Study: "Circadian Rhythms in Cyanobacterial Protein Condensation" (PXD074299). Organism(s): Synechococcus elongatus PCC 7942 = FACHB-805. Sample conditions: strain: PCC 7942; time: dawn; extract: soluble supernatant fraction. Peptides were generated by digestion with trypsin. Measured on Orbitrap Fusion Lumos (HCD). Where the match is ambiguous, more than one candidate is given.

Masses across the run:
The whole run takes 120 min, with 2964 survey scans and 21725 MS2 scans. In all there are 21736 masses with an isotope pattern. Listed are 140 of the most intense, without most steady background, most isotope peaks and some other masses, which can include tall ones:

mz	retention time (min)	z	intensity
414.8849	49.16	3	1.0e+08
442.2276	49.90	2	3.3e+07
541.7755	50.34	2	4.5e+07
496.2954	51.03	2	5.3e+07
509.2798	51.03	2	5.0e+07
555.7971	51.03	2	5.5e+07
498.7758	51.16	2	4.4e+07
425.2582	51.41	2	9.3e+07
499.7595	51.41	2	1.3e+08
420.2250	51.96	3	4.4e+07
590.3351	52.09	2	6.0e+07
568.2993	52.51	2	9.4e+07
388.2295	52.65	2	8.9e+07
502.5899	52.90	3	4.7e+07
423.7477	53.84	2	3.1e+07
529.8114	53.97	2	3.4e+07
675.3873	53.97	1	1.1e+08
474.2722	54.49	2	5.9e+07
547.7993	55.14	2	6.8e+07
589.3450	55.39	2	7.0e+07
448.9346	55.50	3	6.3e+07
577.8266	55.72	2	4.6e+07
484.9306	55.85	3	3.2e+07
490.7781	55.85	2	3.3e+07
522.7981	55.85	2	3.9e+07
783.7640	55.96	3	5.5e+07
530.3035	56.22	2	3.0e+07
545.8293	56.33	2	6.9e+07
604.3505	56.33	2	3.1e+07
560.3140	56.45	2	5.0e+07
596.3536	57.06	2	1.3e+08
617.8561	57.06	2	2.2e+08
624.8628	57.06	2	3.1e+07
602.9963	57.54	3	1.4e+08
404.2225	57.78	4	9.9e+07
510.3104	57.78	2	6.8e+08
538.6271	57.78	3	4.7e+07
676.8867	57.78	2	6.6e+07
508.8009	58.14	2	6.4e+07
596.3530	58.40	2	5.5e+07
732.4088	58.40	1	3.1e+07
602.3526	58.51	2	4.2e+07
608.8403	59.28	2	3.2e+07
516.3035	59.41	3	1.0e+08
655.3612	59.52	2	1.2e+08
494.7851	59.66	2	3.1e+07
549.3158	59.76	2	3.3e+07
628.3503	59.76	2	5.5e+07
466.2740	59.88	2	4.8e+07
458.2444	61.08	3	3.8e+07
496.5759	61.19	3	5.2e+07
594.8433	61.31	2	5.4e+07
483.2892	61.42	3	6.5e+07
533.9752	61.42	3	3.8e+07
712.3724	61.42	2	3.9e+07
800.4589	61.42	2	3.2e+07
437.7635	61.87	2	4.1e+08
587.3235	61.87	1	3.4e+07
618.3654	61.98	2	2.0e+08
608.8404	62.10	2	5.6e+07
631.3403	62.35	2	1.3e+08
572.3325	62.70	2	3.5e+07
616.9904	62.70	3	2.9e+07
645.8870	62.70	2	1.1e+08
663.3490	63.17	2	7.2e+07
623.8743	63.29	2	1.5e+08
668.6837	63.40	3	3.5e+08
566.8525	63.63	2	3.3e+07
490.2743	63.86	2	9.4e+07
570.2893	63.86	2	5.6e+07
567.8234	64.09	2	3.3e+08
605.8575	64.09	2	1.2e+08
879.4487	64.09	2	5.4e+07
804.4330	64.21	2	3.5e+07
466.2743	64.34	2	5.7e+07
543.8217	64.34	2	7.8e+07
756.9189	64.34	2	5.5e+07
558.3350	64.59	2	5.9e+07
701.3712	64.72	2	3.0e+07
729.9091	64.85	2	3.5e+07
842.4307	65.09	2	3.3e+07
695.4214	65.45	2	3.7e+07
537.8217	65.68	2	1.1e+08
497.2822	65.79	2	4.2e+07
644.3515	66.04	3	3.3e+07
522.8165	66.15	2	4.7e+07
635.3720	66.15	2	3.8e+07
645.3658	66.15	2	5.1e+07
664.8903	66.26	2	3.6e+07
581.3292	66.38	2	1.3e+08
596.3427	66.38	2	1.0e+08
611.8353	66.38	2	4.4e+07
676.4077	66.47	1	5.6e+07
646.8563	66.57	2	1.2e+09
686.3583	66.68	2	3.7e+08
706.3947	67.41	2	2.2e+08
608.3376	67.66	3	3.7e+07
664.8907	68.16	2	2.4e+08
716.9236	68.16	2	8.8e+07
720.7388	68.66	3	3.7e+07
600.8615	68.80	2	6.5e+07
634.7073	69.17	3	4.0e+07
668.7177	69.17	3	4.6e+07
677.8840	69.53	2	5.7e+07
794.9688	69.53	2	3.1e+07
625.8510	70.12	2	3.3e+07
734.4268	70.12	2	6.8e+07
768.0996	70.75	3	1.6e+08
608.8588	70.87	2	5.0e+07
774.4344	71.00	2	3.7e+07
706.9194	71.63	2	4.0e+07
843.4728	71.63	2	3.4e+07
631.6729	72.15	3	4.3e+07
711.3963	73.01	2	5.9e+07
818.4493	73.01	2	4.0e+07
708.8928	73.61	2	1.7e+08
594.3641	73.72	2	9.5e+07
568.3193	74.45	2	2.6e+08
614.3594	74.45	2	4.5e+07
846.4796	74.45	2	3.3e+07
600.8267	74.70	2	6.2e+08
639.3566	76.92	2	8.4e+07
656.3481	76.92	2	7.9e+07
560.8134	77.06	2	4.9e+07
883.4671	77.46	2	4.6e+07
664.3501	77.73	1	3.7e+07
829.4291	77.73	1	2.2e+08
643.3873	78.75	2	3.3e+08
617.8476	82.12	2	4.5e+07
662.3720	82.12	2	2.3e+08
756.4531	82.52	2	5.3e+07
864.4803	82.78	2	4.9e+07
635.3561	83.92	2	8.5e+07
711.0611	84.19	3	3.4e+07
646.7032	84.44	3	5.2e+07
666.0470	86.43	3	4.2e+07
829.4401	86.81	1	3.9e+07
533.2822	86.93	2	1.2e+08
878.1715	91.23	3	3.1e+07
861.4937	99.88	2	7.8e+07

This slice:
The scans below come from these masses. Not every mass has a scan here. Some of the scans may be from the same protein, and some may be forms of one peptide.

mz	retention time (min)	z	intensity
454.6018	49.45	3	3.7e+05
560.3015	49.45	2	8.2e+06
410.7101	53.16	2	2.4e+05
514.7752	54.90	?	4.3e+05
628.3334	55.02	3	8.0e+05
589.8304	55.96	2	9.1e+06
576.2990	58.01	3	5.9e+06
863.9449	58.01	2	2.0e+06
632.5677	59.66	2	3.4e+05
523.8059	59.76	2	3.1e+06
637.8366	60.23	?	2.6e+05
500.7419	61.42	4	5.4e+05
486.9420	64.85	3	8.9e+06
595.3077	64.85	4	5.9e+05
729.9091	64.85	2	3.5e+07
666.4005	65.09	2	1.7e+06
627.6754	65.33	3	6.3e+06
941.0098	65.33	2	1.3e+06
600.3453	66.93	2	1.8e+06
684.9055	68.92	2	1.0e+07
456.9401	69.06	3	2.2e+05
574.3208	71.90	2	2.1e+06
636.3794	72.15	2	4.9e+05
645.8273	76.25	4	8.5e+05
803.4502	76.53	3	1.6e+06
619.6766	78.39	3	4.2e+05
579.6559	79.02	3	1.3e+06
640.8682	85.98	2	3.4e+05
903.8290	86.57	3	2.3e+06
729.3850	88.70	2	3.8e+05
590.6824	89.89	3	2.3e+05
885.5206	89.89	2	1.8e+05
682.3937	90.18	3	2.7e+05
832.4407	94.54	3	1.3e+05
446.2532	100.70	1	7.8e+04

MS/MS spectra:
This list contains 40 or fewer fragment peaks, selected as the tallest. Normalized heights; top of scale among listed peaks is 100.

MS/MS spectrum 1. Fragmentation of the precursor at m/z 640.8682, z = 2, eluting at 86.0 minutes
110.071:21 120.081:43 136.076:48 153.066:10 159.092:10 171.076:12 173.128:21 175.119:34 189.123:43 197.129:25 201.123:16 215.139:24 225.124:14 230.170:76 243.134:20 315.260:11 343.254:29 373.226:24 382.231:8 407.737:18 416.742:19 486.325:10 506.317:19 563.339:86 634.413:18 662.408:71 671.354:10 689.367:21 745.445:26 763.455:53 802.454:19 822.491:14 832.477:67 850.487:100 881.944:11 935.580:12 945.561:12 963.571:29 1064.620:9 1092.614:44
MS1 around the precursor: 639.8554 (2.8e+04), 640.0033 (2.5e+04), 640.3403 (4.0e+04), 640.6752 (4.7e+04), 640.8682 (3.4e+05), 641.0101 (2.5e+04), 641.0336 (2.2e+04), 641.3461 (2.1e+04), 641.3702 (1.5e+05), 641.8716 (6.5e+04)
Ions assigned:
  136.076 imm. Y
  173.128 int VT-CO
  189.123 y2
  201.123 int VT
  215.139 int LE-CO
  225.124 int LE-H2O
  230.170 whole tag
  243.134 int LE
  315.260 a1
  343.254 b1
  506.317 b2
  563.339 b3
  634.413 a4
  662.408 b4
  745.445 b5-H2O
  763.455 b5
  822.491 a6
  832.477 b6-H2O
  850.487 b6
  935.580 a7
  945.561 b7-H2O
  963.571 b7
  1064.620 a8
  1092.614 b8
Best match: [TMT6plex]-LYGVTSLELG, 0.99
From: N-acetyltransferase domain-containing protein (Synpcc7942_2115, Q31LC4)

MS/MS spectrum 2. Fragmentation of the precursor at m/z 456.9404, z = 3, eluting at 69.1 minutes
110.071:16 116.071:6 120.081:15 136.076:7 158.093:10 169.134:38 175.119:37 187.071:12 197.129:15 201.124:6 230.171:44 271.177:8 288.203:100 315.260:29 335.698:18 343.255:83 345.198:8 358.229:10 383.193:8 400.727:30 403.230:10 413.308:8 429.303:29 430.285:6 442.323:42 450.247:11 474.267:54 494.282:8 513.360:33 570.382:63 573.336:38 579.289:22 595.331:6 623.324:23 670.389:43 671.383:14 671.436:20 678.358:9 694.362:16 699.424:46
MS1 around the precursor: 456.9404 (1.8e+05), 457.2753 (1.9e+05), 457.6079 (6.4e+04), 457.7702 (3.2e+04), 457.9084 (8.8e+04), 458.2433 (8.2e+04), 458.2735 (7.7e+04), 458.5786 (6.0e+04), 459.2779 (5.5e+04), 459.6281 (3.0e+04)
Ions assigned:
  158.093 y1-NH3
  169.134 int PV-CO
  175.119 y1
  187.071 int GE
  197.129 int PV
  230.171 whole tag
  271.177 y2-NH3
  288.203 y2
  315.260 a1
  335.698 y6++
  343.255 b1
  383.193 int GEPV
  403.230 y3
  442.323 b2
  474.267 y4
  513.360 b3
  570.382 b4
  573.336 y5
  670.389 y6
  671.383 y6 M+1
  671.436 a5
  699.424 b5
Best match: [TMT6plex]-IVAGEPVADLR, 0.99
From: 3-phosphoshikimate 1-carboxyvinyltransferase (aroA, Q31RQ5)

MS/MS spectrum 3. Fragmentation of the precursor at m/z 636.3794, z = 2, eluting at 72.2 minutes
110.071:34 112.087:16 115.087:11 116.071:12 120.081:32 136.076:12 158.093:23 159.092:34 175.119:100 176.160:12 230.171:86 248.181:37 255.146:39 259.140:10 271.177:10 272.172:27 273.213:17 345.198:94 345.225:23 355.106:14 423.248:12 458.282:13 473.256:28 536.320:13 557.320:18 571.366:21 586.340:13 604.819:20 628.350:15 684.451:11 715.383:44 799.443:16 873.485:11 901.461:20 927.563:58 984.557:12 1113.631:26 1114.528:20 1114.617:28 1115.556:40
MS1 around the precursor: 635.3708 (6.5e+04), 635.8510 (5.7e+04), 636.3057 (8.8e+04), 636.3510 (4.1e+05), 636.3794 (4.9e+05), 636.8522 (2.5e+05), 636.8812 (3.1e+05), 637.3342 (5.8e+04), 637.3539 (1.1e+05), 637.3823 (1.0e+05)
Ions assigned:
  112.087 imm. R-NH3
  158.093 y1-NH3
  175.119 y1
  230.171 whole tag
  271.177 y2-NH3
  345.198 b1
  345.225 y3
  458.282 b2
  571.366 b3
  684.451 b4
  984.557 b7
Best match: [TMT6plex]-N[Deamidated]ILLNEGIR, 0.99
From: Photosystem II D2 protein (psbD1, P11005) (or a close relative)

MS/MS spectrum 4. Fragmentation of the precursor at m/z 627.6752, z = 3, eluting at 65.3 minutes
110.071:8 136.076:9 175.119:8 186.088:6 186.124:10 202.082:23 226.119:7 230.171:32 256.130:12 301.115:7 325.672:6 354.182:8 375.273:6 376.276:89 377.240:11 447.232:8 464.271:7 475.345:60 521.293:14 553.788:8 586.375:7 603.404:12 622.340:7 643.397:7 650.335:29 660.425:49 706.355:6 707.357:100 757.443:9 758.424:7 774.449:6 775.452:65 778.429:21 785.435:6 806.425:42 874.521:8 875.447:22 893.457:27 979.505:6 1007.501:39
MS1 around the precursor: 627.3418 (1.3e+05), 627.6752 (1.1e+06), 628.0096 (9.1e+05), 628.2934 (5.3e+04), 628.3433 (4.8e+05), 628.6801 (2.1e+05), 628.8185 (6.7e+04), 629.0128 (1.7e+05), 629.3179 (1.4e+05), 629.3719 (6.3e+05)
Ions assigned:
  186.088 int GQ
  202.082 int SN
  230.171 whole tag
  301.115 int DGQ
  376.276 y1
  377.240 b1
  464.271 b2
  475.345 y2
  521.293 b3
  586.375 y3-NH3
  603.404 y3
  622.340 a4
  643.397 y4-NH3
  650.335 b4
  660.425 y4
  707.357 b5
  757.443 y5-H2O
  758.424 y5-NH3
  775.452 y5
  778.429 a6
  806.425 b6
  874.521 y6
  875.447 b7-H2O
  893.457 b7
  979.505 a8
  1007.501 b8
Best match: [TMT6plex]-FSGEGVSNVDGQVK[TMT6plex], 0.99
From: DUF1517 domain-containing protein (Synpcc7942_1059, Q31PD0)

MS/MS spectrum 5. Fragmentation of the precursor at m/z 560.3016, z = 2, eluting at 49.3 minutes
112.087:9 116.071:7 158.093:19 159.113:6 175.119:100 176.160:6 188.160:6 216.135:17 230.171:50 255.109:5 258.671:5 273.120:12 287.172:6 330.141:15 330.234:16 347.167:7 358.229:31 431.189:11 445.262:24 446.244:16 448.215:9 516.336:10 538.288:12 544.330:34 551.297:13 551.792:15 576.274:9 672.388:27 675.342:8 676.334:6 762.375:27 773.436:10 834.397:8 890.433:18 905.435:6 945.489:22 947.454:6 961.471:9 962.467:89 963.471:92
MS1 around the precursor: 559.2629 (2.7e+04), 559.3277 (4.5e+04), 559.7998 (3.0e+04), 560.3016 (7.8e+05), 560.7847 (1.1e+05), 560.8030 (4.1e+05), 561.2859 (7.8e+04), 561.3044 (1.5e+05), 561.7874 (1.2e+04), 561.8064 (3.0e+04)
Ions assigned:
  112.087 imm. R-NH3
  158.093 y1-NH3
  175.119 y1
  230.171 whole tag
  273.120 y2-NH3
  330.141 y3-NH3
  330.234 a1
  347.167 y3
  358.229 b1
  431.189 y4-NH3
  445.262 b2
  448.215 y4
  516.336 a3
  544.330 b3
  551.297 p-H2O++
  551.792 p-NH3++
  576.274 y5
  672.388 b4
  675.342 y6
  762.375 y7
  773.436 b5
  945.489 b7
Best match: [TMT6plex]-QSVQTGDR, 0.99
From: UDP-N-acetylmuramoyl-tripeptide--D-alanyl-D-alanine ligase (murF, Q31M48)

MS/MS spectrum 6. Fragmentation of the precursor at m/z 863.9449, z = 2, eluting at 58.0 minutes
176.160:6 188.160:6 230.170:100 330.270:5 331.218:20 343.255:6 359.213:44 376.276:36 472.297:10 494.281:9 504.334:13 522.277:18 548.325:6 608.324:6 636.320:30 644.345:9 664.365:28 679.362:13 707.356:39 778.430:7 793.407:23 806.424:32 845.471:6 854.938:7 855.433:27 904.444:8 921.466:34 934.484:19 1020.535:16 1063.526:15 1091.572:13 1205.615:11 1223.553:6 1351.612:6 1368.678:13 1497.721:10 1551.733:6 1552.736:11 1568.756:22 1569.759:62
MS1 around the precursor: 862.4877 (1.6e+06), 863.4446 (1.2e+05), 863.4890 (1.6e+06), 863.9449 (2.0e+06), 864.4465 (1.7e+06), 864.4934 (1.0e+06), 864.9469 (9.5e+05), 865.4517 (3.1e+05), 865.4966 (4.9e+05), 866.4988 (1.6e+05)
Ions assigned:
  230.170 whole tag
  331.218 a1
  359.213 b1
  376.276 y1
  494.281 a2
  504.334 y2
  522.277 b2
  608.324 a3
  636.320 b3
  664.365 y3
  679.362 a4
  707.356 b4
  778.430 a5
  793.407 y4
  806.424 b5
  854.938 p-H2O++
  855.433 p-NH3++
  904.444 y5-NH3
  921.466 y5
  934.484 b6
  1020.535 y6
  1063.526 b7
  1091.572 y7
  1205.615 y8
  1223.553 b8
  1351.612 b9
  1368.678 y9
Best match: [TMT6plex]-EYNAVQEC[Carbamidomethyl]QK[TMT6plex], 0.99
From: Small ribosomal subunit protein uS2 (rpsB, Q31K59)

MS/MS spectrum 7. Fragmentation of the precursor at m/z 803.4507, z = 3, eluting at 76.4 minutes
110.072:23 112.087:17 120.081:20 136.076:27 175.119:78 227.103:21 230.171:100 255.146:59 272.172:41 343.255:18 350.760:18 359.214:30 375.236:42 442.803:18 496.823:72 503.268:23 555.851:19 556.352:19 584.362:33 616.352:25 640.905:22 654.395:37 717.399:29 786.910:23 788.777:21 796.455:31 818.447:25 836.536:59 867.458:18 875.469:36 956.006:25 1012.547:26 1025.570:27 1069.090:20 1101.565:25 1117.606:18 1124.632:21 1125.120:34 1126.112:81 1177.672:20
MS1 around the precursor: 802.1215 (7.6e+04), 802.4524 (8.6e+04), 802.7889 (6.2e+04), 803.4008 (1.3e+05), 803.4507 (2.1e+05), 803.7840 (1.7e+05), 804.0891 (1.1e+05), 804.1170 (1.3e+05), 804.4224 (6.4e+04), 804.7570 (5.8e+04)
Ions assigned:
  112.087 imm. R-NH3
  175.119 y1
  227.103 int PE
  230.171 whole tag
  255.146 y2-NH3
  272.172 y2
  359.214 b1
  496.823 y8++
  503.268 b3
  616.352 b4
  654.395 y11++
  717.399 b5
  786.910 b13++
  818.447 b6
  836.536 y7
  875.469 b7
  956.006 b16++
  1012.547 b17++
  1025.570 y19++
  1069.090 b18++
  1101.565 b9
  1177.672 y10-NH3
Best match: [TMT6plex]-EGSLTTGPELSDRPLQLLPR, 0.99
From: Maintenance of carboxysome distribution protein B (mcdB, Q8GJM6)

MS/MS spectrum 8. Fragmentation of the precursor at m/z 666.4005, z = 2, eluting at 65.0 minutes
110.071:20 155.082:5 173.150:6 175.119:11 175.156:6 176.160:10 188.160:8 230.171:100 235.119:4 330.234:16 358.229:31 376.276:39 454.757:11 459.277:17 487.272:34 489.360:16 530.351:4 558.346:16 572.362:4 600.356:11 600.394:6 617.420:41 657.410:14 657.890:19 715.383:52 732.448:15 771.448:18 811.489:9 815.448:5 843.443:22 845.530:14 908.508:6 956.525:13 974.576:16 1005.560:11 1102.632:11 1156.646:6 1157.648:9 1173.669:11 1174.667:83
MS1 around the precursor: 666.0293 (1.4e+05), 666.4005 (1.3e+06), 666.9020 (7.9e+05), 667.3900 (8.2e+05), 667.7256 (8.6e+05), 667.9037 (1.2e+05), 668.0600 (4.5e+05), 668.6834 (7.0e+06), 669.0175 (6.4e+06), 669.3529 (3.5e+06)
Ions assigned:
  230.171 whole tag
  330.234 a1
  358.229 b1
  376.276 y1
  459.277 a2
  487.272 b2
  489.360 y2
  572.362 a3
  600.356 b3
  600.394 y3-NH3
  617.420 y3
  657.890 p-NH3++
  715.383 b4
  732.448 y4
  815.448 a5
  843.443 b5
  845.530 y5
  956.525 b6
  974.576 y6
Best match: [TMT6plex]-QELDQLK[TMT6plex], 0.99
From: Maintenance of carboxysome distribution protein B (mcdB, Q8GJM6)

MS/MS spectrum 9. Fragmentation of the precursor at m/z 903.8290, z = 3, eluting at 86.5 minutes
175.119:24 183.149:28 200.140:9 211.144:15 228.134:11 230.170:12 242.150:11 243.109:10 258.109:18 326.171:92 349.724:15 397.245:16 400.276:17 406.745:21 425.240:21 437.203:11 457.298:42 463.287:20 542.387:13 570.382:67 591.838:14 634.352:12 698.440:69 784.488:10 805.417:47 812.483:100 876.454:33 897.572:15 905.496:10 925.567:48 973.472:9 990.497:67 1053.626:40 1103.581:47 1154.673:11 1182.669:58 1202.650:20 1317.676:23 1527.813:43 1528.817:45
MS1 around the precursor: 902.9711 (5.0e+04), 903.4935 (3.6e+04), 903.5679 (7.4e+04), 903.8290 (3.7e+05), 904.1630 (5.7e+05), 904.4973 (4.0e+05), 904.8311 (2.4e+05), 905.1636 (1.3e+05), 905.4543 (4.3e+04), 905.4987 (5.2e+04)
Ions assigned:
  175.119 y1
  183.149 int PL-CO
  200.140 int NL-CO
  211.144 int PL
  228.134 int NL
  230.170 whole tag
  242.150 int LQ
  243.109 int QN
  258.109 int QE
  326.171 int PLD
  400.276 b2
  425.240 int PLDV
  457.298 b3
  542.387 a4
  570.382 b4
  634.352 y6
  698.440 b5
  784.488 a6
  805.417 y8
  812.483 b6
  876.454 y9
  897.572 a7
  925.567 b7
  973.472 y10-NH3
  990.497 y10
  1053.626 b8
  1103.581 y11
  1154.673 a9
  1182.669 b9
  1202.650 y12
  1317.676 y13
  1527.813 y15
  1528.817 y15 M+1
Best match: [TMT6plex]-GIGLQNLQEPLDVLNAGNSGTTIR, 0.99
From: 3-phosphoshikimate 1-carboxyvinyltransferase (aroA, Q31RQ5)

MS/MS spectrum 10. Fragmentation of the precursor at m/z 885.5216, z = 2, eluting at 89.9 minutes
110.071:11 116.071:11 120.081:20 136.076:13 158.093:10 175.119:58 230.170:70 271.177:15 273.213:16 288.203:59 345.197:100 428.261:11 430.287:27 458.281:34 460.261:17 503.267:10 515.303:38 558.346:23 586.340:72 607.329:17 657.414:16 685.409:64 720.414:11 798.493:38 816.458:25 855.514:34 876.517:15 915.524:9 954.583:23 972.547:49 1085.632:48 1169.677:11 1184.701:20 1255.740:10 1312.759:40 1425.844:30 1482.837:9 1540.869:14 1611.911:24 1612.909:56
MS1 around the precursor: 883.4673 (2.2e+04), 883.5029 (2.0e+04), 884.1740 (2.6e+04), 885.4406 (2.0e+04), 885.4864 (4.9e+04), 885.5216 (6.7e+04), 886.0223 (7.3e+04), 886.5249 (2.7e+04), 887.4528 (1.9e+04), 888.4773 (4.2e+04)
Ions assigned:
  158.093 y1-NH3
  175.119 y1
  230.170 whole tag
  271.177 y2-NH3
  288.203 y2
  345.197 b1
  430.287 a2
  458.281 b2
  515.303 b3
  558.346 a4
  586.340 b4
  657.414 a5
  685.409 b5
  798.493 b6
  816.458 y8
  855.514 b7
  876.517 p-H2O++
  915.524 y9
  954.583 b8
  972.547 y10
  1085.632 y11
  1169.677 b11
  1184.701 y12
  1255.740 y13
  1312.759 y14
  1425.844 y15
  1482.837 b14
Best match: [TMT6plex]-DLGAVLGVGGTLAELR, 0.99
From: tRNA pseudouridine synthase B (truB, Q8KIY0)

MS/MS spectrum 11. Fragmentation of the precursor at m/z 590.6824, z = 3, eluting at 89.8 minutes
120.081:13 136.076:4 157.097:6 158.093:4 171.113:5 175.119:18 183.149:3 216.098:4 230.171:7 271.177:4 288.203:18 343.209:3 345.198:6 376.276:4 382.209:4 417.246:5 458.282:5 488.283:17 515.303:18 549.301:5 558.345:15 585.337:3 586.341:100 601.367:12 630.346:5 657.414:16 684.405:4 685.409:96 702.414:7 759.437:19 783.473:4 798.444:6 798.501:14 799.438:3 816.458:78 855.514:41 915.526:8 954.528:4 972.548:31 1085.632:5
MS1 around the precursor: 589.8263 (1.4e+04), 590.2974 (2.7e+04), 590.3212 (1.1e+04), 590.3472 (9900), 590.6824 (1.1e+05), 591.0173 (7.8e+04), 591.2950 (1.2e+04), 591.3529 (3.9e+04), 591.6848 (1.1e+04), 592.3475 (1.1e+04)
Same neutral mass as scan 10, at another charge and at about the same time. Recurring here: scan 10's b6, b7, y1, y2, y8, y9, y10 and y11.
Ions assigned:
  157.097 int GV
  158.093 y1-NH3
  171.113 int LG
  175.119 y1
  216.098 int GGT
  230.171 whole tag
  271.177 y2-NH3
  288.203 y2
  345.198 b1
  417.246 y3
  458.282 b2
  488.283 y4
  515.303 b3
  558.345 a4
  586.341 b4
  601.367 y5
  657.414 a5
  684.405 y6-H2O
  685.409 b5
  702.414 y6
  759.437 y7
  798.444 y8-H2O
  798.501 b6
  799.438 y8-NH3
  816.458 y8
  855.514 b7
  915.526 y9
  972.548 y10
  1085.632 y11
Best match: [TMT6plex]-DLGAVLGVGGTLAELR, 0.99
From: tRNA pseudouridine synthase B (truB, Q8KIY0)

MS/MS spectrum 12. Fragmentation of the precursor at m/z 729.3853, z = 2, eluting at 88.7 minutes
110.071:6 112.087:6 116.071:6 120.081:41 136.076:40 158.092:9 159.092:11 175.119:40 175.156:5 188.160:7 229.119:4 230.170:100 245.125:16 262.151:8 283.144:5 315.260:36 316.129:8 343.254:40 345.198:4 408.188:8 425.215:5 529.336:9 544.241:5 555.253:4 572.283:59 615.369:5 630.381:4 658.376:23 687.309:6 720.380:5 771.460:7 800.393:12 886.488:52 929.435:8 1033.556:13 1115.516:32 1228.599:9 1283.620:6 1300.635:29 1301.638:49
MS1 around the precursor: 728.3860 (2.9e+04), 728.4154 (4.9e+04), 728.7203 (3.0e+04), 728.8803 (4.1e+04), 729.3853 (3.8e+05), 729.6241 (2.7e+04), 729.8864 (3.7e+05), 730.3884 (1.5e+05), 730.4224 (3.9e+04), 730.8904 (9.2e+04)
Ions assigned:
  112.087 imm. R-NH3
  120.081 imm. F
  136.076 imm. Y
  158.092 y1-NH3
  159.092 imm. W
  175.119 y1
  229.119 int LD
  230.170 whole tag
  245.125 y2-NH3
  262.151 y2
  315.260 a1
  316.129 int WE
  343.254 b1
  408.188 y3-NH3
  425.215 y3
  529.336 b2
  544.241 int WELD
  555.253 y4-NH3
  572.283 y4
  630.381 a3
  658.376 b3
  687.309 y5
  720.380 p-H2O++
  771.460 b4
  800.393 y6
  886.488 b5
  929.435 y7
  1033.556 b6
  1115.516 y8
Best match: [TMT6plex]-IWELDFYSR, 0.99
From: Uncharacterized protein SED0024 (SED0024, Q79PG5)

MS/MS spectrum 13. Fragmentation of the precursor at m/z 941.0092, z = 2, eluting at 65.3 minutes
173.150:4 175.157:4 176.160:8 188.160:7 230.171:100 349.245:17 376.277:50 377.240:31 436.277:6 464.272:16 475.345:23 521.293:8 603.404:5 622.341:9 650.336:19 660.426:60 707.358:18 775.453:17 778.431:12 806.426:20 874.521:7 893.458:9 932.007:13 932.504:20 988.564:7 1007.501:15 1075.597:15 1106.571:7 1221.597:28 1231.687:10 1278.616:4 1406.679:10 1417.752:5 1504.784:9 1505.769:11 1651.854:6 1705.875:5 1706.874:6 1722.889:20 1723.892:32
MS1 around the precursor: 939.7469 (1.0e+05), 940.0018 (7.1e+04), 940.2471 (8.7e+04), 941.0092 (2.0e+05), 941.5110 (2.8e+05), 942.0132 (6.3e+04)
Same neutral mass as scan 4, in a different charge state and at about the same time. Recurring here: that scan's b7, b8, y1, y2, y3, y4, y5 and y6.
Ions assigned:
  230.171 whole tag
  349.245 a1
  376.277 y1
  377.240 b1
  436.277 a2
  464.272 b2
  475.345 y2
  521.293 b3
  603.404 y3
  622.341 a4
  650.336 b4
  660.426 y4
  707.358 b5
  775.453 y5
  778.431 a6
  806.426 b6
  874.521 y6
  893.458 b7
  932.007 p-H2O++
  932.504 p-NH3++
  988.564 y7
  1007.501 b8
  1075.597 y8
  1106.571 b9
  1221.597 b10
  1231.687 y10
  1278.616 b11
  1406.679 b12
  1417.752 y12
  1504.784 y13
  1505.769 y13 M+1
Best match: [TMT6plex]-FSGEGVSNVDGQVK[TMT6plex], 0.99
From: DUF1517 domain-containing protein (Synpcc7942_1059, Q31PD0)

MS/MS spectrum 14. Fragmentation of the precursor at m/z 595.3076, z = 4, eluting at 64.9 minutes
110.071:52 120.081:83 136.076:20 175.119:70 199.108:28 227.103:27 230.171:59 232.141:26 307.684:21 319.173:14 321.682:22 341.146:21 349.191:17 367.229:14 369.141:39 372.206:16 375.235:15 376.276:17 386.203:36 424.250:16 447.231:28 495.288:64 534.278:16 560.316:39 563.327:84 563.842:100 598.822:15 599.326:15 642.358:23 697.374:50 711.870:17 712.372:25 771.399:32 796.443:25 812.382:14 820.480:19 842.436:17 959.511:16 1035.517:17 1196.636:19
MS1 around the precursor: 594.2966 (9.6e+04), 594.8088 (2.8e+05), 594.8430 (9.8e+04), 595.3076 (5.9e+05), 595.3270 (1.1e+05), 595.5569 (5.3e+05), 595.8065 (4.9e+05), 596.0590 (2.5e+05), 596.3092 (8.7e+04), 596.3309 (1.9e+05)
Ions assigned:
  110.071 imm. H
  120.081 imm. F
  175.119 y1
  199.108 int PE-CO
  227.103 int PE
  230.171 whole tag
  232.141 y2
  319.173 y3
  321.682 b4++
  341.146 int NPE
  349.191 y6++
  367.229 b1
  386.203 b5++
  424.250 b2
  447.231 y4
  495.288 b3
  560.316 y5
  598.822 y11++
  599.326 y11++ M+1
  642.358 b4
  697.374 y6
  711.870 y13++
  712.372 y13++ M+1
  771.399 b5
  796.443 y7
  842.436 b6
  1035.517 b8-H2O
  1196.636 y11
Best match: [TMT6plex]-HGAFEANPETGELVHLQSGR, 0.99
From: TIGR02652 family protein (Synpcc7942_1960, Q31LS9)

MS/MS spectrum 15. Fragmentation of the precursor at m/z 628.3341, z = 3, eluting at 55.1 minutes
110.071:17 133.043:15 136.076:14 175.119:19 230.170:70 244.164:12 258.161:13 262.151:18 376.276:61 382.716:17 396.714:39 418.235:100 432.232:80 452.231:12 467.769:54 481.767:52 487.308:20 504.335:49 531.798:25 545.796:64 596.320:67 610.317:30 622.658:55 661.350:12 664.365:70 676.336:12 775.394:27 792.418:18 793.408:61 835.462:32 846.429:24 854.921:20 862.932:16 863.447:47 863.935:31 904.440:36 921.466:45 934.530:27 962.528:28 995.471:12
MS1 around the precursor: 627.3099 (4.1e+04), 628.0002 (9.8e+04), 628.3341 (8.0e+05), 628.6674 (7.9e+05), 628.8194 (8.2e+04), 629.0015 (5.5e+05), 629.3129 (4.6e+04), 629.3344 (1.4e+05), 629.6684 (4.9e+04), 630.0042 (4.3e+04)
Against scan 6, this peptide measures about 156.11 Da heavier. The peaks in common include that scan's y1, y2, y3, y4 and y5. Shifted by that mass: that scan's b3 to 792.418 (b4 here), b5 to 962.528 (b6 here).
Ions assigned:
  133.043 imm. C(cam)
  136.076 imm. Y
  230.170 whole tag
  258.161 b2++
  376.276 y1
  396.714 b4++
  432.232 b5++
  452.231 y5-H2O++
  481.767 b6++
  504.335 y2
  545.796 b7++
  610.317 b8++
  622.658 p-NH3+++
  661.350 b3-NH3
  664.365 y3
  676.336 y9-NH3++
  775.394 b4-NH3
  792.418 b4
  793.408 y4
  846.429 b5-NH3
  904.440 y5-NH3
  921.466 y5
  934.530 a6
  962.528 b6
Best match: [TMT6plex]-REYNAVQEC[Carbamidomethyl]QK[TMT6plex], 0.99
From: Small ribosomal subunit protein uS2 (rpsB, Q31K59)

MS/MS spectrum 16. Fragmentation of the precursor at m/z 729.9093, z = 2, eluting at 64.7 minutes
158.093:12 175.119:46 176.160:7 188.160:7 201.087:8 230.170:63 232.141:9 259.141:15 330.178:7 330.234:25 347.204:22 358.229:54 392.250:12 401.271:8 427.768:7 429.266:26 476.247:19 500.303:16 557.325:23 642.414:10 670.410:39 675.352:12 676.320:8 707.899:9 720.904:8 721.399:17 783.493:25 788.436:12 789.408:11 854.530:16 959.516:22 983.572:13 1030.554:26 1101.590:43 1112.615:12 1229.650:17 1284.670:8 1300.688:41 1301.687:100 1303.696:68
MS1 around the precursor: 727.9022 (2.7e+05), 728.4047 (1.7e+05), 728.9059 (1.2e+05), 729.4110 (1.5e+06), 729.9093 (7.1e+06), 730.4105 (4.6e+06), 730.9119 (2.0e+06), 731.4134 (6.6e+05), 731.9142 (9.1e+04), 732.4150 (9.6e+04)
Ions assigned:
  158.093 y1-NH3
  175.119 y1
  201.087 int AE
  230.170 whole tag
  259.141 y2-NH3
  330.178 y3-NH3
  330.234 a1
  347.204 y3
  358.229 b1
  401.271 a2
  429.266 b2
  476.247 y4
  500.303 b3
  557.325 b4
  642.414 a5
  670.410 b5
  676.320 y6
  720.904 p-H2O++
  721.399 p-NH3++
  783.493 b6
  789.408 y7
  854.530 b7
  959.516 y9
  983.572 b8
  1030.554 y10
  1101.590 y11
  1112.615 b9
Best match: [TMT6plex]-QAAGIIAEEATR, 0.99
From: Small ribosomal subunit protein uS2 (rpsB, Q31K59)

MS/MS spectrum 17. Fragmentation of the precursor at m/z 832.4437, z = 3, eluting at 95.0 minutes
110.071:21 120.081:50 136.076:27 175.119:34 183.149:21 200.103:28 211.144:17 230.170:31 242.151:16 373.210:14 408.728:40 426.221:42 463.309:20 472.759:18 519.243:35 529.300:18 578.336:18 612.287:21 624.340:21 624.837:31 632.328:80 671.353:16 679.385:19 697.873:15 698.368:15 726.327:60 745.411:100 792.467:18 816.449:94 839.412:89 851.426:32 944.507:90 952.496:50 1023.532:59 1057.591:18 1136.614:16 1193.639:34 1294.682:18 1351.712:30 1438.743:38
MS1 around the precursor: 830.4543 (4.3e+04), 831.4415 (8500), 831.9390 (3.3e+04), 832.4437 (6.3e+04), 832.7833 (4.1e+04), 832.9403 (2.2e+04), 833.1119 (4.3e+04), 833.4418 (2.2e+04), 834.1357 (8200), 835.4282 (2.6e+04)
Ions assigned:
  110.071 imm. H
  175.119 y1
  200.103 int AQ
  230.170 whole tag
  242.151 int QL
  426.221 y3
  519.243 b2
  612.287 y5
  632.328 b3
  726.327 y6
  745.411 b4
  816.449 b5
  839.412 y7
  944.507 b6
  952.496 y8
  1023.532 y9
  1057.591 b7
  1136.614 y10
  1193.639 y11
  1294.682 y12
  1351.712 y13
  1438.743 y14
Best match: [TMT6plex]-C[Carbamidomethyl]ELLAQLSGTGLAILNADNHR, 0.99
From: UDP-N-acetylmuramoyl-tripeptide--D-alanyl-D-alanine ligase (murF, Q31M48)

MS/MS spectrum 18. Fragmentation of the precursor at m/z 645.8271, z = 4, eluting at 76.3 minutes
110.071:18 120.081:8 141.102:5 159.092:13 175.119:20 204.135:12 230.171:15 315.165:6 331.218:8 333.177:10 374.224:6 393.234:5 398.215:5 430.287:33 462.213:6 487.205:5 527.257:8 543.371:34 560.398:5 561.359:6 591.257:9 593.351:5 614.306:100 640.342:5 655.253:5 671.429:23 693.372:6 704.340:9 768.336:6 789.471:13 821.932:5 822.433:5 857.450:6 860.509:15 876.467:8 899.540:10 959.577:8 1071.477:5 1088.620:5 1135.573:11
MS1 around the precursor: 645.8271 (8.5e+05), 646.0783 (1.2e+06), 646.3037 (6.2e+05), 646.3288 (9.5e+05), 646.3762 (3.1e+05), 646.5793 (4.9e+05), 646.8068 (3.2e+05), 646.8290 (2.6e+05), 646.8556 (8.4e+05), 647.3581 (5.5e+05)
Ions assigned:
  110.071 imm. H
  159.092 imm. W
  175.119 y1
  230.171 whole tag
  331.218 b1
  430.287 b2
  462.213 y4-CH4SO
  487.205 int PDHH
  543.371 b3
  591.257 y5-CH4SO
  655.253 y5
  671.429 b4
  693.372 b10++
  704.340 y6-CH4SO
  768.336 y6
  821.932 b12++
  822.433 b12++ M+1
  857.450 b13++
  899.540 b6
Best match: [TMT6plex]-TVLQIDPDHHWAAVLEM[Oxidation]GM[Oxidation]R, 0.99
From: UDP-N-acetylmuramoyl-tripeptide--D-alanyl-D-alanine ligase (murF, Q31M48)

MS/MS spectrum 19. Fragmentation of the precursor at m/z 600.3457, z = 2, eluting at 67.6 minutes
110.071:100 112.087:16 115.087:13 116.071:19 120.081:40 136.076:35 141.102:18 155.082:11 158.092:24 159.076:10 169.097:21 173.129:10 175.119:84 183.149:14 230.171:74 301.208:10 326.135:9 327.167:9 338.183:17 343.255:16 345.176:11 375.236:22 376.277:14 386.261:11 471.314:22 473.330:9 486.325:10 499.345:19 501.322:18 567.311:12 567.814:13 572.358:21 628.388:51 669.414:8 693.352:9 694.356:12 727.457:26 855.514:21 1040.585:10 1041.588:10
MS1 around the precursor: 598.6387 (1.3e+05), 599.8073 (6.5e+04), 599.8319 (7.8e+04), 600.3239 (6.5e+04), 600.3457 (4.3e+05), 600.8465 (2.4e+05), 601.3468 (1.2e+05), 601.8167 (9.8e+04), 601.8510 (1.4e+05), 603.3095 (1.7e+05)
Ions assigned:
  159.076 y2-H2O
  230.171 whole tag
  327.167 y4-H2O
  345.176 y4
  386.261 b2
  499.345 b3
  628.388 b4
  727.457 b5
  855.514 b6
Best match: [TMT6plex]-GVLEVQPASA, 0.99
From: EfeO-type cupredoxin-like domain-containing protein (Synpcc7942_1569, Q31MX0)

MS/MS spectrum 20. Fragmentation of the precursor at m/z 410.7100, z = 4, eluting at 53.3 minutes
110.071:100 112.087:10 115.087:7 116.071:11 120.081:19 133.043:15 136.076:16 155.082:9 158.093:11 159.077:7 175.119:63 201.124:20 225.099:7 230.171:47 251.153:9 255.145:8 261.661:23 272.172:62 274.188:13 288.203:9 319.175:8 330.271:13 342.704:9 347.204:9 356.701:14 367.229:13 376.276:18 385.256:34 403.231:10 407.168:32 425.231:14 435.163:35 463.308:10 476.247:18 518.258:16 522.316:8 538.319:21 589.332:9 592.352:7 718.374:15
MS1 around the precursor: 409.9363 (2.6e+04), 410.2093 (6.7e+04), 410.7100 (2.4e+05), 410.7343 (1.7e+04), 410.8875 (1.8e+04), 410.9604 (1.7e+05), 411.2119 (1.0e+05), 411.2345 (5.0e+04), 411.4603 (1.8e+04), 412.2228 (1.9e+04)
Ions assigned:
  110.071 imm. H
  112.087 imm. R-NH3
  133.043 imm. C(cam)
  158.093 y1-NH3
  175.119 y1
  230.171 whole tag
  251.153 b2++
  274.188 y2
  356.701 b4++
  403.231 y3
  425.231 b5++
  518.258 y4
Best match: [TMT6plex]-RDPNHC[Carbamidomethyl]LDEVR, 0.95
From: EfeO-type cupredoxin-like domain-containing protein (Synpcc7942_1569, Q31MX0)

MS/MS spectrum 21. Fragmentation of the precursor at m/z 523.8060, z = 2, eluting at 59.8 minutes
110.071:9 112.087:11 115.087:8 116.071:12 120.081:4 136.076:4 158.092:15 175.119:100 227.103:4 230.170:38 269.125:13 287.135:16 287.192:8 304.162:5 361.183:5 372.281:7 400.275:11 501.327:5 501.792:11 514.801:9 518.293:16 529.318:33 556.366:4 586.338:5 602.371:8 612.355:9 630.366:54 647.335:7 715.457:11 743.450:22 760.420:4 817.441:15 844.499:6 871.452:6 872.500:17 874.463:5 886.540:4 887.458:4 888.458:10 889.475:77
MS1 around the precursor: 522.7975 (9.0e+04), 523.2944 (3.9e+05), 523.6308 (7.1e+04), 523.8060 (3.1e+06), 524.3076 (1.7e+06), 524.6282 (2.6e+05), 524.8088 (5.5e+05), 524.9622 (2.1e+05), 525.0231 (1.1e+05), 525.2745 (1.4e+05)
Ions assigned:
  112.087 imm. R-NH3
  158.092 y1-NH3
  175.119 y1
  230.170 whole tag
  287.135 y2-NH3
  287.192 b1
  304.162 y2
  372.281 a2
  400.275 b2
  501.327 a3
  514.801 p-H2O++
  518.293 y4
  529.318 b3
  602.371 a4
  612.355 b4-H2O
  630.366 b4
  647.335 y5
  715.457 a5
  743.450 b5
  760.420 y6
  844.499 a6
  872.500 b6
Best match: [TMT6plex]-GIETIER, 0.99
From: C-3 methyl transferase (Synpcc7942_0057, Q31S80)

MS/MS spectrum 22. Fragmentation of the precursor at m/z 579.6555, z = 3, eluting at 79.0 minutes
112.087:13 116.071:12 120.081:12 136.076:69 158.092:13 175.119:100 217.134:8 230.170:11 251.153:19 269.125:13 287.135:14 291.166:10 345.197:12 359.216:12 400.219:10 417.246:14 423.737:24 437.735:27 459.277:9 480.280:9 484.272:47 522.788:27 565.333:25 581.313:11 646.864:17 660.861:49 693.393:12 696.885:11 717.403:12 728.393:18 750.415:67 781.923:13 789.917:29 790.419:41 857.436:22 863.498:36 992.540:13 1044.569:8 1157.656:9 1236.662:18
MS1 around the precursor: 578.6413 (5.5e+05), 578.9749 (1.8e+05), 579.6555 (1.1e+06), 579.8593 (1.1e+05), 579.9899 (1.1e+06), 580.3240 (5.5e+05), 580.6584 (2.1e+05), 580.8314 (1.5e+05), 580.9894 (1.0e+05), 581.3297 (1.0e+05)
Ions assigned:
  112.087 imm. R-NH3
  120.081 imm. F
  136.076 imm. Y
  158.092 y1-NH3
  175.119 y1
  230.170 whole tag
  251.153 b2++
  287.135 y2-NH3
  291.166 b3-NH3++
  345.197 b1
  400.219 y3-NH3
  417.246 y3
  423.737 y7-NH3++
  437.735 b5++
  484.272 b2-NH3
  522.788 b7++
  660.861 b9++
  693.393 y5
  696.885 y11++
  717.403 b10++
  728.393 b4-NH3
  750.415 y6
  781.923 b11++
  857.436 b5-NH3
  863.498 y7
  992.540 y8
  1044.569 b7
  1157.656 b8
  1236.662 y10
Best match: [TMT6plex]-DRPFEIGLYLER, 0.99
From: Glycerophosphoryl diester phosphodiesterase membrane domain-containing protein (Synpcc7942_2424, Q31KG5)

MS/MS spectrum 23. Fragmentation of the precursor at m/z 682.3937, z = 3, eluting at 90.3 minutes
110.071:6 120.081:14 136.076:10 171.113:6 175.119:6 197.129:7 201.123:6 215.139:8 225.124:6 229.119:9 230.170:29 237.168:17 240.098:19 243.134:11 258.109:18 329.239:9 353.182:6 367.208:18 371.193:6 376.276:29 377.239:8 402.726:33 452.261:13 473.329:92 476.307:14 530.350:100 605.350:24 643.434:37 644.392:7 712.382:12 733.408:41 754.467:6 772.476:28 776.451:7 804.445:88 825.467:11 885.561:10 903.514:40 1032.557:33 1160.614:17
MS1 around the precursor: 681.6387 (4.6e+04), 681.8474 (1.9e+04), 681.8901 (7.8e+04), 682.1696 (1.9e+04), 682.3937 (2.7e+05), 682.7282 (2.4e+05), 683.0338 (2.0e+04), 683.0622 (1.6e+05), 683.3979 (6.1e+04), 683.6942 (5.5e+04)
Ions assigned:
  120.081 imm. F
  171.113 int AV
  201.123 int VE-CO
  215.139 int LE-CO
  225.124 int LE-H2O
  229.119 int VE
  230.170 whole tag
  237.168 y2++
  240.098 int EQ-H2O
  243.134 int LE
  258.109 int EQ
  353.182 int EQL-H2O
  371.193 int EQL
  376.276 y1
  377.239 b1
  473.329 y2
  476.307 b2
  530.350 y3
  605.350 b3
  643.434 y4
  733.408 b4
  754.467 y5-H2O
  772.476 y5
  776.451 a5
  804.445 b5
  885.561 y6
  903.514 b6
  1032.557 b7
  1160.614 b8
Best match: [TMT6plex]-FVEQAVEQLELGPK[TMT6plex], 0.99
From: C-3 methyl transferase (Synpcc7942_0057, Q31S80)

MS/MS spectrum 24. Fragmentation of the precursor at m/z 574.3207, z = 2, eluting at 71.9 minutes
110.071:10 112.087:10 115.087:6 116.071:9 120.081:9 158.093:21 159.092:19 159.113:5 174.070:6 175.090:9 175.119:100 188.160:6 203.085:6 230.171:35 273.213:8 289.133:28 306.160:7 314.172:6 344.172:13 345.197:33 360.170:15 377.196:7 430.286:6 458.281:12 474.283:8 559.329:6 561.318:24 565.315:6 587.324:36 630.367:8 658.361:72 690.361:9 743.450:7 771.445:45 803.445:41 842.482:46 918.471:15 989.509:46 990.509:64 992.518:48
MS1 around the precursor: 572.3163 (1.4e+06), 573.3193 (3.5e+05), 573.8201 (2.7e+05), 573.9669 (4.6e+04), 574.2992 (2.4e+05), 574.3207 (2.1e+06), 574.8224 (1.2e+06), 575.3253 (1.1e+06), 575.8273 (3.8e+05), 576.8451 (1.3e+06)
Ions assigned:
  112.087 imm. R-NH3
  158.093 y1-NH3
  175.090 int AM-CO
  175.119 y1
  203.085 int AM
  230.171 whole tag
  289.133 y2-NH3
  306.160 y2
  314.172 int LEA
  345.197 b1
  360.170 y3-NH3
  377.196 y3
  430.286 a2
  458.281 b2
  559.329 a3
  561.318 y5
  565.315 p-H2O++
  587.324 b3
  630.367 a4
  658.361 b4
  690.361 y6
  743.450 a5
  771.445 b5
  803.445 y7
  842.482 b6
Best match: [TMT6plex]-DLEALAMR, 0.99
From: DUF1517 domain-containing protein (Synpcc7942_1059, Q31PD0)

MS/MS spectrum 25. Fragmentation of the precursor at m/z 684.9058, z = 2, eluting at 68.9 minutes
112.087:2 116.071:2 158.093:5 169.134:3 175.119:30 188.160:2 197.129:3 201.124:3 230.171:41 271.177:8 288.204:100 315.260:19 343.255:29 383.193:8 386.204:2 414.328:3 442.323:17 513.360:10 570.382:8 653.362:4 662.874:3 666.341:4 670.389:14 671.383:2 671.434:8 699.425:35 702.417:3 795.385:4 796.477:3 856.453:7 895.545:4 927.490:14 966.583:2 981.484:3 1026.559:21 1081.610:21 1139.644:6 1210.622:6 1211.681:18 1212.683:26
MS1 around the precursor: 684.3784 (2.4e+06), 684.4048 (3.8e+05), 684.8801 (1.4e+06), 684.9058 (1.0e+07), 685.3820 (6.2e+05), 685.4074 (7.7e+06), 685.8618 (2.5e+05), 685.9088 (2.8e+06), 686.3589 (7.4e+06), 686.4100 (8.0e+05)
Same neutral mass as scan 2, at another charge and at about the same time. Recurring here: scan 2's b1, b2, b3, b4, b5, y1, y2 and y6.
Ions assigned:
  112.087 imm. R-NH3
  158.093 y1-NH3
  169.134 int PV-CO
  175.119 y1
  197.129 int PV
  230.171 whole tag
  271.177 y2-NH3
  288.204 y2
  315.260 a1
  343.255 b1
  383.193 int GEPV
  386.204 y3-NH3
  414.328 a2
  442.323 b2
  513.360 b3
  570.382 b4
  653.362 y6-NH3
  670.389 y6
  671.383 y6 M+1
  671.434 a5
  699.425 b5
  796.477 b6
  856.453 y8
  895.545 b7
  927.490 y9
  966.583 b8
  1026.559 y10
  1081.610 b9
Best match: [TMT6plex]-IVAGEPVADLR, 0.99
From: 3-phosphoshikimate 1-carboxyvinyltransferase (aroA, Q31RQ5)

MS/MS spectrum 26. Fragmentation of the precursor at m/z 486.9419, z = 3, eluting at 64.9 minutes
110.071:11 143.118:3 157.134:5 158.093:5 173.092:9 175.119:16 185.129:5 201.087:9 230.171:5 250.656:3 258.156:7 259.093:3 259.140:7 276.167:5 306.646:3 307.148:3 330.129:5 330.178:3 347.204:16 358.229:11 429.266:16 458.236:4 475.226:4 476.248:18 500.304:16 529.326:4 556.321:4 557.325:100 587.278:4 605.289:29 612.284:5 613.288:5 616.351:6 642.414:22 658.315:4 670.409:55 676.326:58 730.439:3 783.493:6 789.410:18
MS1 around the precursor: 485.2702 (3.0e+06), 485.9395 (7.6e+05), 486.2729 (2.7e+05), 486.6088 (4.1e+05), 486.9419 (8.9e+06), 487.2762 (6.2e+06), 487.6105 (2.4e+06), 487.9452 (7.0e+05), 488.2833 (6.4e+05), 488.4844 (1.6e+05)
The same neutral mass as scan 16, in a different charge state and at about the same time. Shared peaks include scan 16's b4, b5, b6, y1, y3, y4, y6 and y7.
Ions assigned:
  157.134 int IA-CO
  158.093 y1-NH3
  173.092 int AT
  175.119 y1
  185.129 int IA
  201.087 int AE
  230.171 whole tag
  258.156 y2-H2O
  259.093 int EE
  259.140 y2-NH3
  276.167 y2
  330.129 int AEE
  330.178 y3-NH3
  347.204 y3
  358.229 b1
  429.266 b2
  458.236 y4-H2O
  476.248 y4
  500.304 b3
  529.326 a4
  557.325 b4
  587.278 y5-H2O
  605.289 y5
  642.414 a5
  658.315 y6-H2O
  670.409 b5
  676.326 y6
  783.493 b6
  789.410 y7
Best match: [TMT6plex]-QAAGIIAEEATR, 0.99
From: Small ribosomal subunit protein uS2 (rpsB, Q31K59)

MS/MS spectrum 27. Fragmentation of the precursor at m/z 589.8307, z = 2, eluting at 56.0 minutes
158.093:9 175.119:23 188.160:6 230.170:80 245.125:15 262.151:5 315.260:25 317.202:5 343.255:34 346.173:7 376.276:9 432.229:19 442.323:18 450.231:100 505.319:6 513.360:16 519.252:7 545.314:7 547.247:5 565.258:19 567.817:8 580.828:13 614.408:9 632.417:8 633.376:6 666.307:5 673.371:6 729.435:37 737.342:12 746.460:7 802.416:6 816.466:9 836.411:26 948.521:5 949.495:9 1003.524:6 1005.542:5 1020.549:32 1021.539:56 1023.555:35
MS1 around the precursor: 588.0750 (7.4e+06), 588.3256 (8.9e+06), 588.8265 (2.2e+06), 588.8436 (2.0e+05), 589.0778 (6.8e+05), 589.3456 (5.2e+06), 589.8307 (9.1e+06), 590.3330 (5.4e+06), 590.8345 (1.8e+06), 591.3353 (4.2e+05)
Ions assigned:
  158.093 y1-NH3
  175.119 y1
  230.170 whole tag
  245.125 y2-NH3
  262.151 y2
  315.260 a1
  343.255 b1
  346.173 y3-NH3
  442.323 b2
  450.231 y4
  513.360 b3
  547.247 y5-H2O
  565.258 y5
  580.828 p-H2O++
  614.408 b4
  666.307 y6
  729.435 b5
  737.342 y7
  816.466 b6
  836.411 y8
Best match: [TMT6plex]-IVATN[Deamidated]STSR, 0.99
From: Small ribosomal subunit protein bS16 (rpsP, Q31MB7)

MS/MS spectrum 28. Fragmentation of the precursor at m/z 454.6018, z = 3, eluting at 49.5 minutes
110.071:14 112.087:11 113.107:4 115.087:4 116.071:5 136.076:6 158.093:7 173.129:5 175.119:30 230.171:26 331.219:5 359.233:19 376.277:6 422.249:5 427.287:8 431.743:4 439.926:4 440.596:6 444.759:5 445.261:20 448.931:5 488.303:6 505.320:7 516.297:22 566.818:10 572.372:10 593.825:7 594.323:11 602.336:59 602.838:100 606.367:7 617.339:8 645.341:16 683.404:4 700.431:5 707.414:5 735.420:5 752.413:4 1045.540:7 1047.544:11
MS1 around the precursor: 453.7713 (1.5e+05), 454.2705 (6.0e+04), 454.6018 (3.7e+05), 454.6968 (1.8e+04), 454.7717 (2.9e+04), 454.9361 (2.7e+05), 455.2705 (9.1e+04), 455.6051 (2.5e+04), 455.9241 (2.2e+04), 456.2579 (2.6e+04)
Ions assigned:
  112.087 imm. R-NH3
  158.093 y1-NH3
  175.119 y1
  230.171 whole tag
  331.219 b1
  359.233 y4++
  445.261 b2
  448.931 p-NH3+++
  488.303 a3
  516.297 b3
  572.372 y3-NH3
  617.339 a4
  645.341 b4
  700.431 y4-NH3
Best match: [TMT6plex]-TNAEQGK[TMT6plex]R, 0.99
From: Small ribosomal subunit protein uS2 (rpsB, Q31K59)

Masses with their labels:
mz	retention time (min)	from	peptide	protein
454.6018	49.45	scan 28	[TMT6plex]-TNAEQGK[TMT6plex]R	rpsB
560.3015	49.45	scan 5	[TMT6plex]-QSVQTGDR	murF
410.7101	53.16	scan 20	[TMT6plex]-RDPNHC[Carbamidomethyl]LDEVR	EfeO-type cupredoxin-like domain-containing protein (Q31MX0)
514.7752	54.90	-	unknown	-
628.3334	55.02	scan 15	[TMT6plex]-REYNAVQEC[Carbamidomethyl]QK[TMT6plex]	rpsB
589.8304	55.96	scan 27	[TMT6plex]-IVATN[Deamidated]STSR	rpsP
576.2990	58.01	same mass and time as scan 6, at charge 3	[TMT6plex]-EYNAVQEC[Carbamidomethyl]QK[TMT6plex]	rpsB
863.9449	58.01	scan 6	[TMT6plex]-EYNAVQEC[Carbamidomethyl]QK[TMT6plex]	rpsB
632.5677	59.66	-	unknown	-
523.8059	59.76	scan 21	[TMT6plex]-GIETIER	C-3 methyl transferase (Q31S80)
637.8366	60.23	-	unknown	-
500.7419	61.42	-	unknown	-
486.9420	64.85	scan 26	[TMT6plex]-QAAGIIAEEATR	rpsB
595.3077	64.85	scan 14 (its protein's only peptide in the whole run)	[TMT6plex]-HGAFEANPETGELVHLQSGR	TIGR02652 family protein (Q31LS9) (rests on one peptide)
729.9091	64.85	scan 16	[TMT6plex]-QAAGIIAEEATR	rpsB
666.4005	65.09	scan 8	[TMT6plex]-QELDQLK[TMT6plex]	mcdB
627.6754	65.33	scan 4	[TMT6plex]-FSGEGVSNVDGQVK[TMT6plex]	DUF1517 domain-containing protein (Q31PD0)
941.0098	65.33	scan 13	[TMT6plex]-FSGEGVSNVDGQVK[TMT6plex]	DUF1517 domain-containing protein (Q31PD0)
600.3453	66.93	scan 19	[TMT6plex]-GVLEVQPASA	EfeO-type cupredoxin-like domain-containing protein (Q31MX0)
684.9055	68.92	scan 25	[TMT6plex]-IVAGEPVADLR	aroA
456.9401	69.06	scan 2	[TMT6plex]-IVAGEPVADLR	aroA
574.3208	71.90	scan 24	[TMT6plex]-DLEALAMR	DUF1517 domain-containing protein (Q31PD0)
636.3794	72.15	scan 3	[TMT6plex]-N[Deamidated]ILLNEGIR	psbD1 (or a close relative)
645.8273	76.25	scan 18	[TMT6plex]-TVLQIDPDHHWAAVLEM[Oxidation]GM[Oxidation]R	murF
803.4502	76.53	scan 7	[TMT6plex]-EGSLTTGPELSDRPLQLLPR	mcdB
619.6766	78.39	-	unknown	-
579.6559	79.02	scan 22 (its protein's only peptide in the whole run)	[TMT6plex]-DRPFEIGLYLER	Glycerophosphoryl diester phosphodiesterase membrane domain-containing protein (Q31KG5) (rests on one peptide)
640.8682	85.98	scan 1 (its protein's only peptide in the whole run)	[TMT6plex]-LYGVTSLELG	N-acetyltransferase domain-containing protein (Q31LC4) (rests on one peptide)
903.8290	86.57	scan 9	[TMT6plex]-GIGLQNLQEPLDVLNAGNSGTTIR	aroA
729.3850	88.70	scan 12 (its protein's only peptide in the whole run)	[TMT6plex]-IWELDFYSR	Uncharacterized protein SED0024 (Q79PG5) (rests on one peptide)
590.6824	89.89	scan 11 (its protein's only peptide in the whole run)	[TMT6plex]-DLGAVLGVGGTLAELR	truB (rests on one peptide)
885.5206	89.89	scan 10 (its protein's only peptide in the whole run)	[TMT6plex]-DLGAVLGVGGTLAELR	truB (rests on one peptide)
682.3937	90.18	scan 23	[TMT6plex]-FVEQAVEQLELGPK[TMT6plex]	C-3 methyl transferase (Q31S80)
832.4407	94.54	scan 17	[TMT6plex]-C[Carbamidomethyl]ELLAQLSGTGLAILNADNHR	murF
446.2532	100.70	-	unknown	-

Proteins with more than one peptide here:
- Scans 2, 9 and 25: 2 peptides of 3-phosphoshikimate 1-carboxyvinyltransferase (aroA, Q31RQ5). These scans cover residues 92-115 and 304-314 of its 448 residues.
- Scans 4, 13 and 24: 2 peptides of DUF1517 domain-containing protein (Synpcc7942_1059, Q31PD0). These scans cover residues 144-151 and 208-221 of its 310 residues.
- Scans 5, 17 and 18: 3 peptides of UDP-N-acetylmuramoyl-tripeptide--D-alanyl-D-alanine ligase (murF, Q31M48). These scans cover residues 154-173, 214-234 and 423-430 of its 455 residues.
- Scans 6, 15, 16, 26 and 28: 4 peptides of Small ribosomal subunit protein uS2 (rpsB, Q31K59). These scans cover residues 59-66, 75-86 and 168-178 of its 251 residues.
- Scans 7 and 8: 2 peptides of Maintenance of carboxysome distribution protein B (mcdB, Q8GJM6). These scans cover residues 19-38 and 140-146 of its 152 residues.
- Scans 19 and 20: 2 peptides of EfeO-type cupredoxin-like domain-containing protein (Synpcc7942_1569, Q31MX0). These scans cover residues 95-105 and 144-153 of its 153 residues.
- Scans 21 and 23: 2 peptides of C-3 methyl transferase (Synpcc7942_0057, Q31S80). These scans cover residues 87-100 and 141-147 of its 410 residues.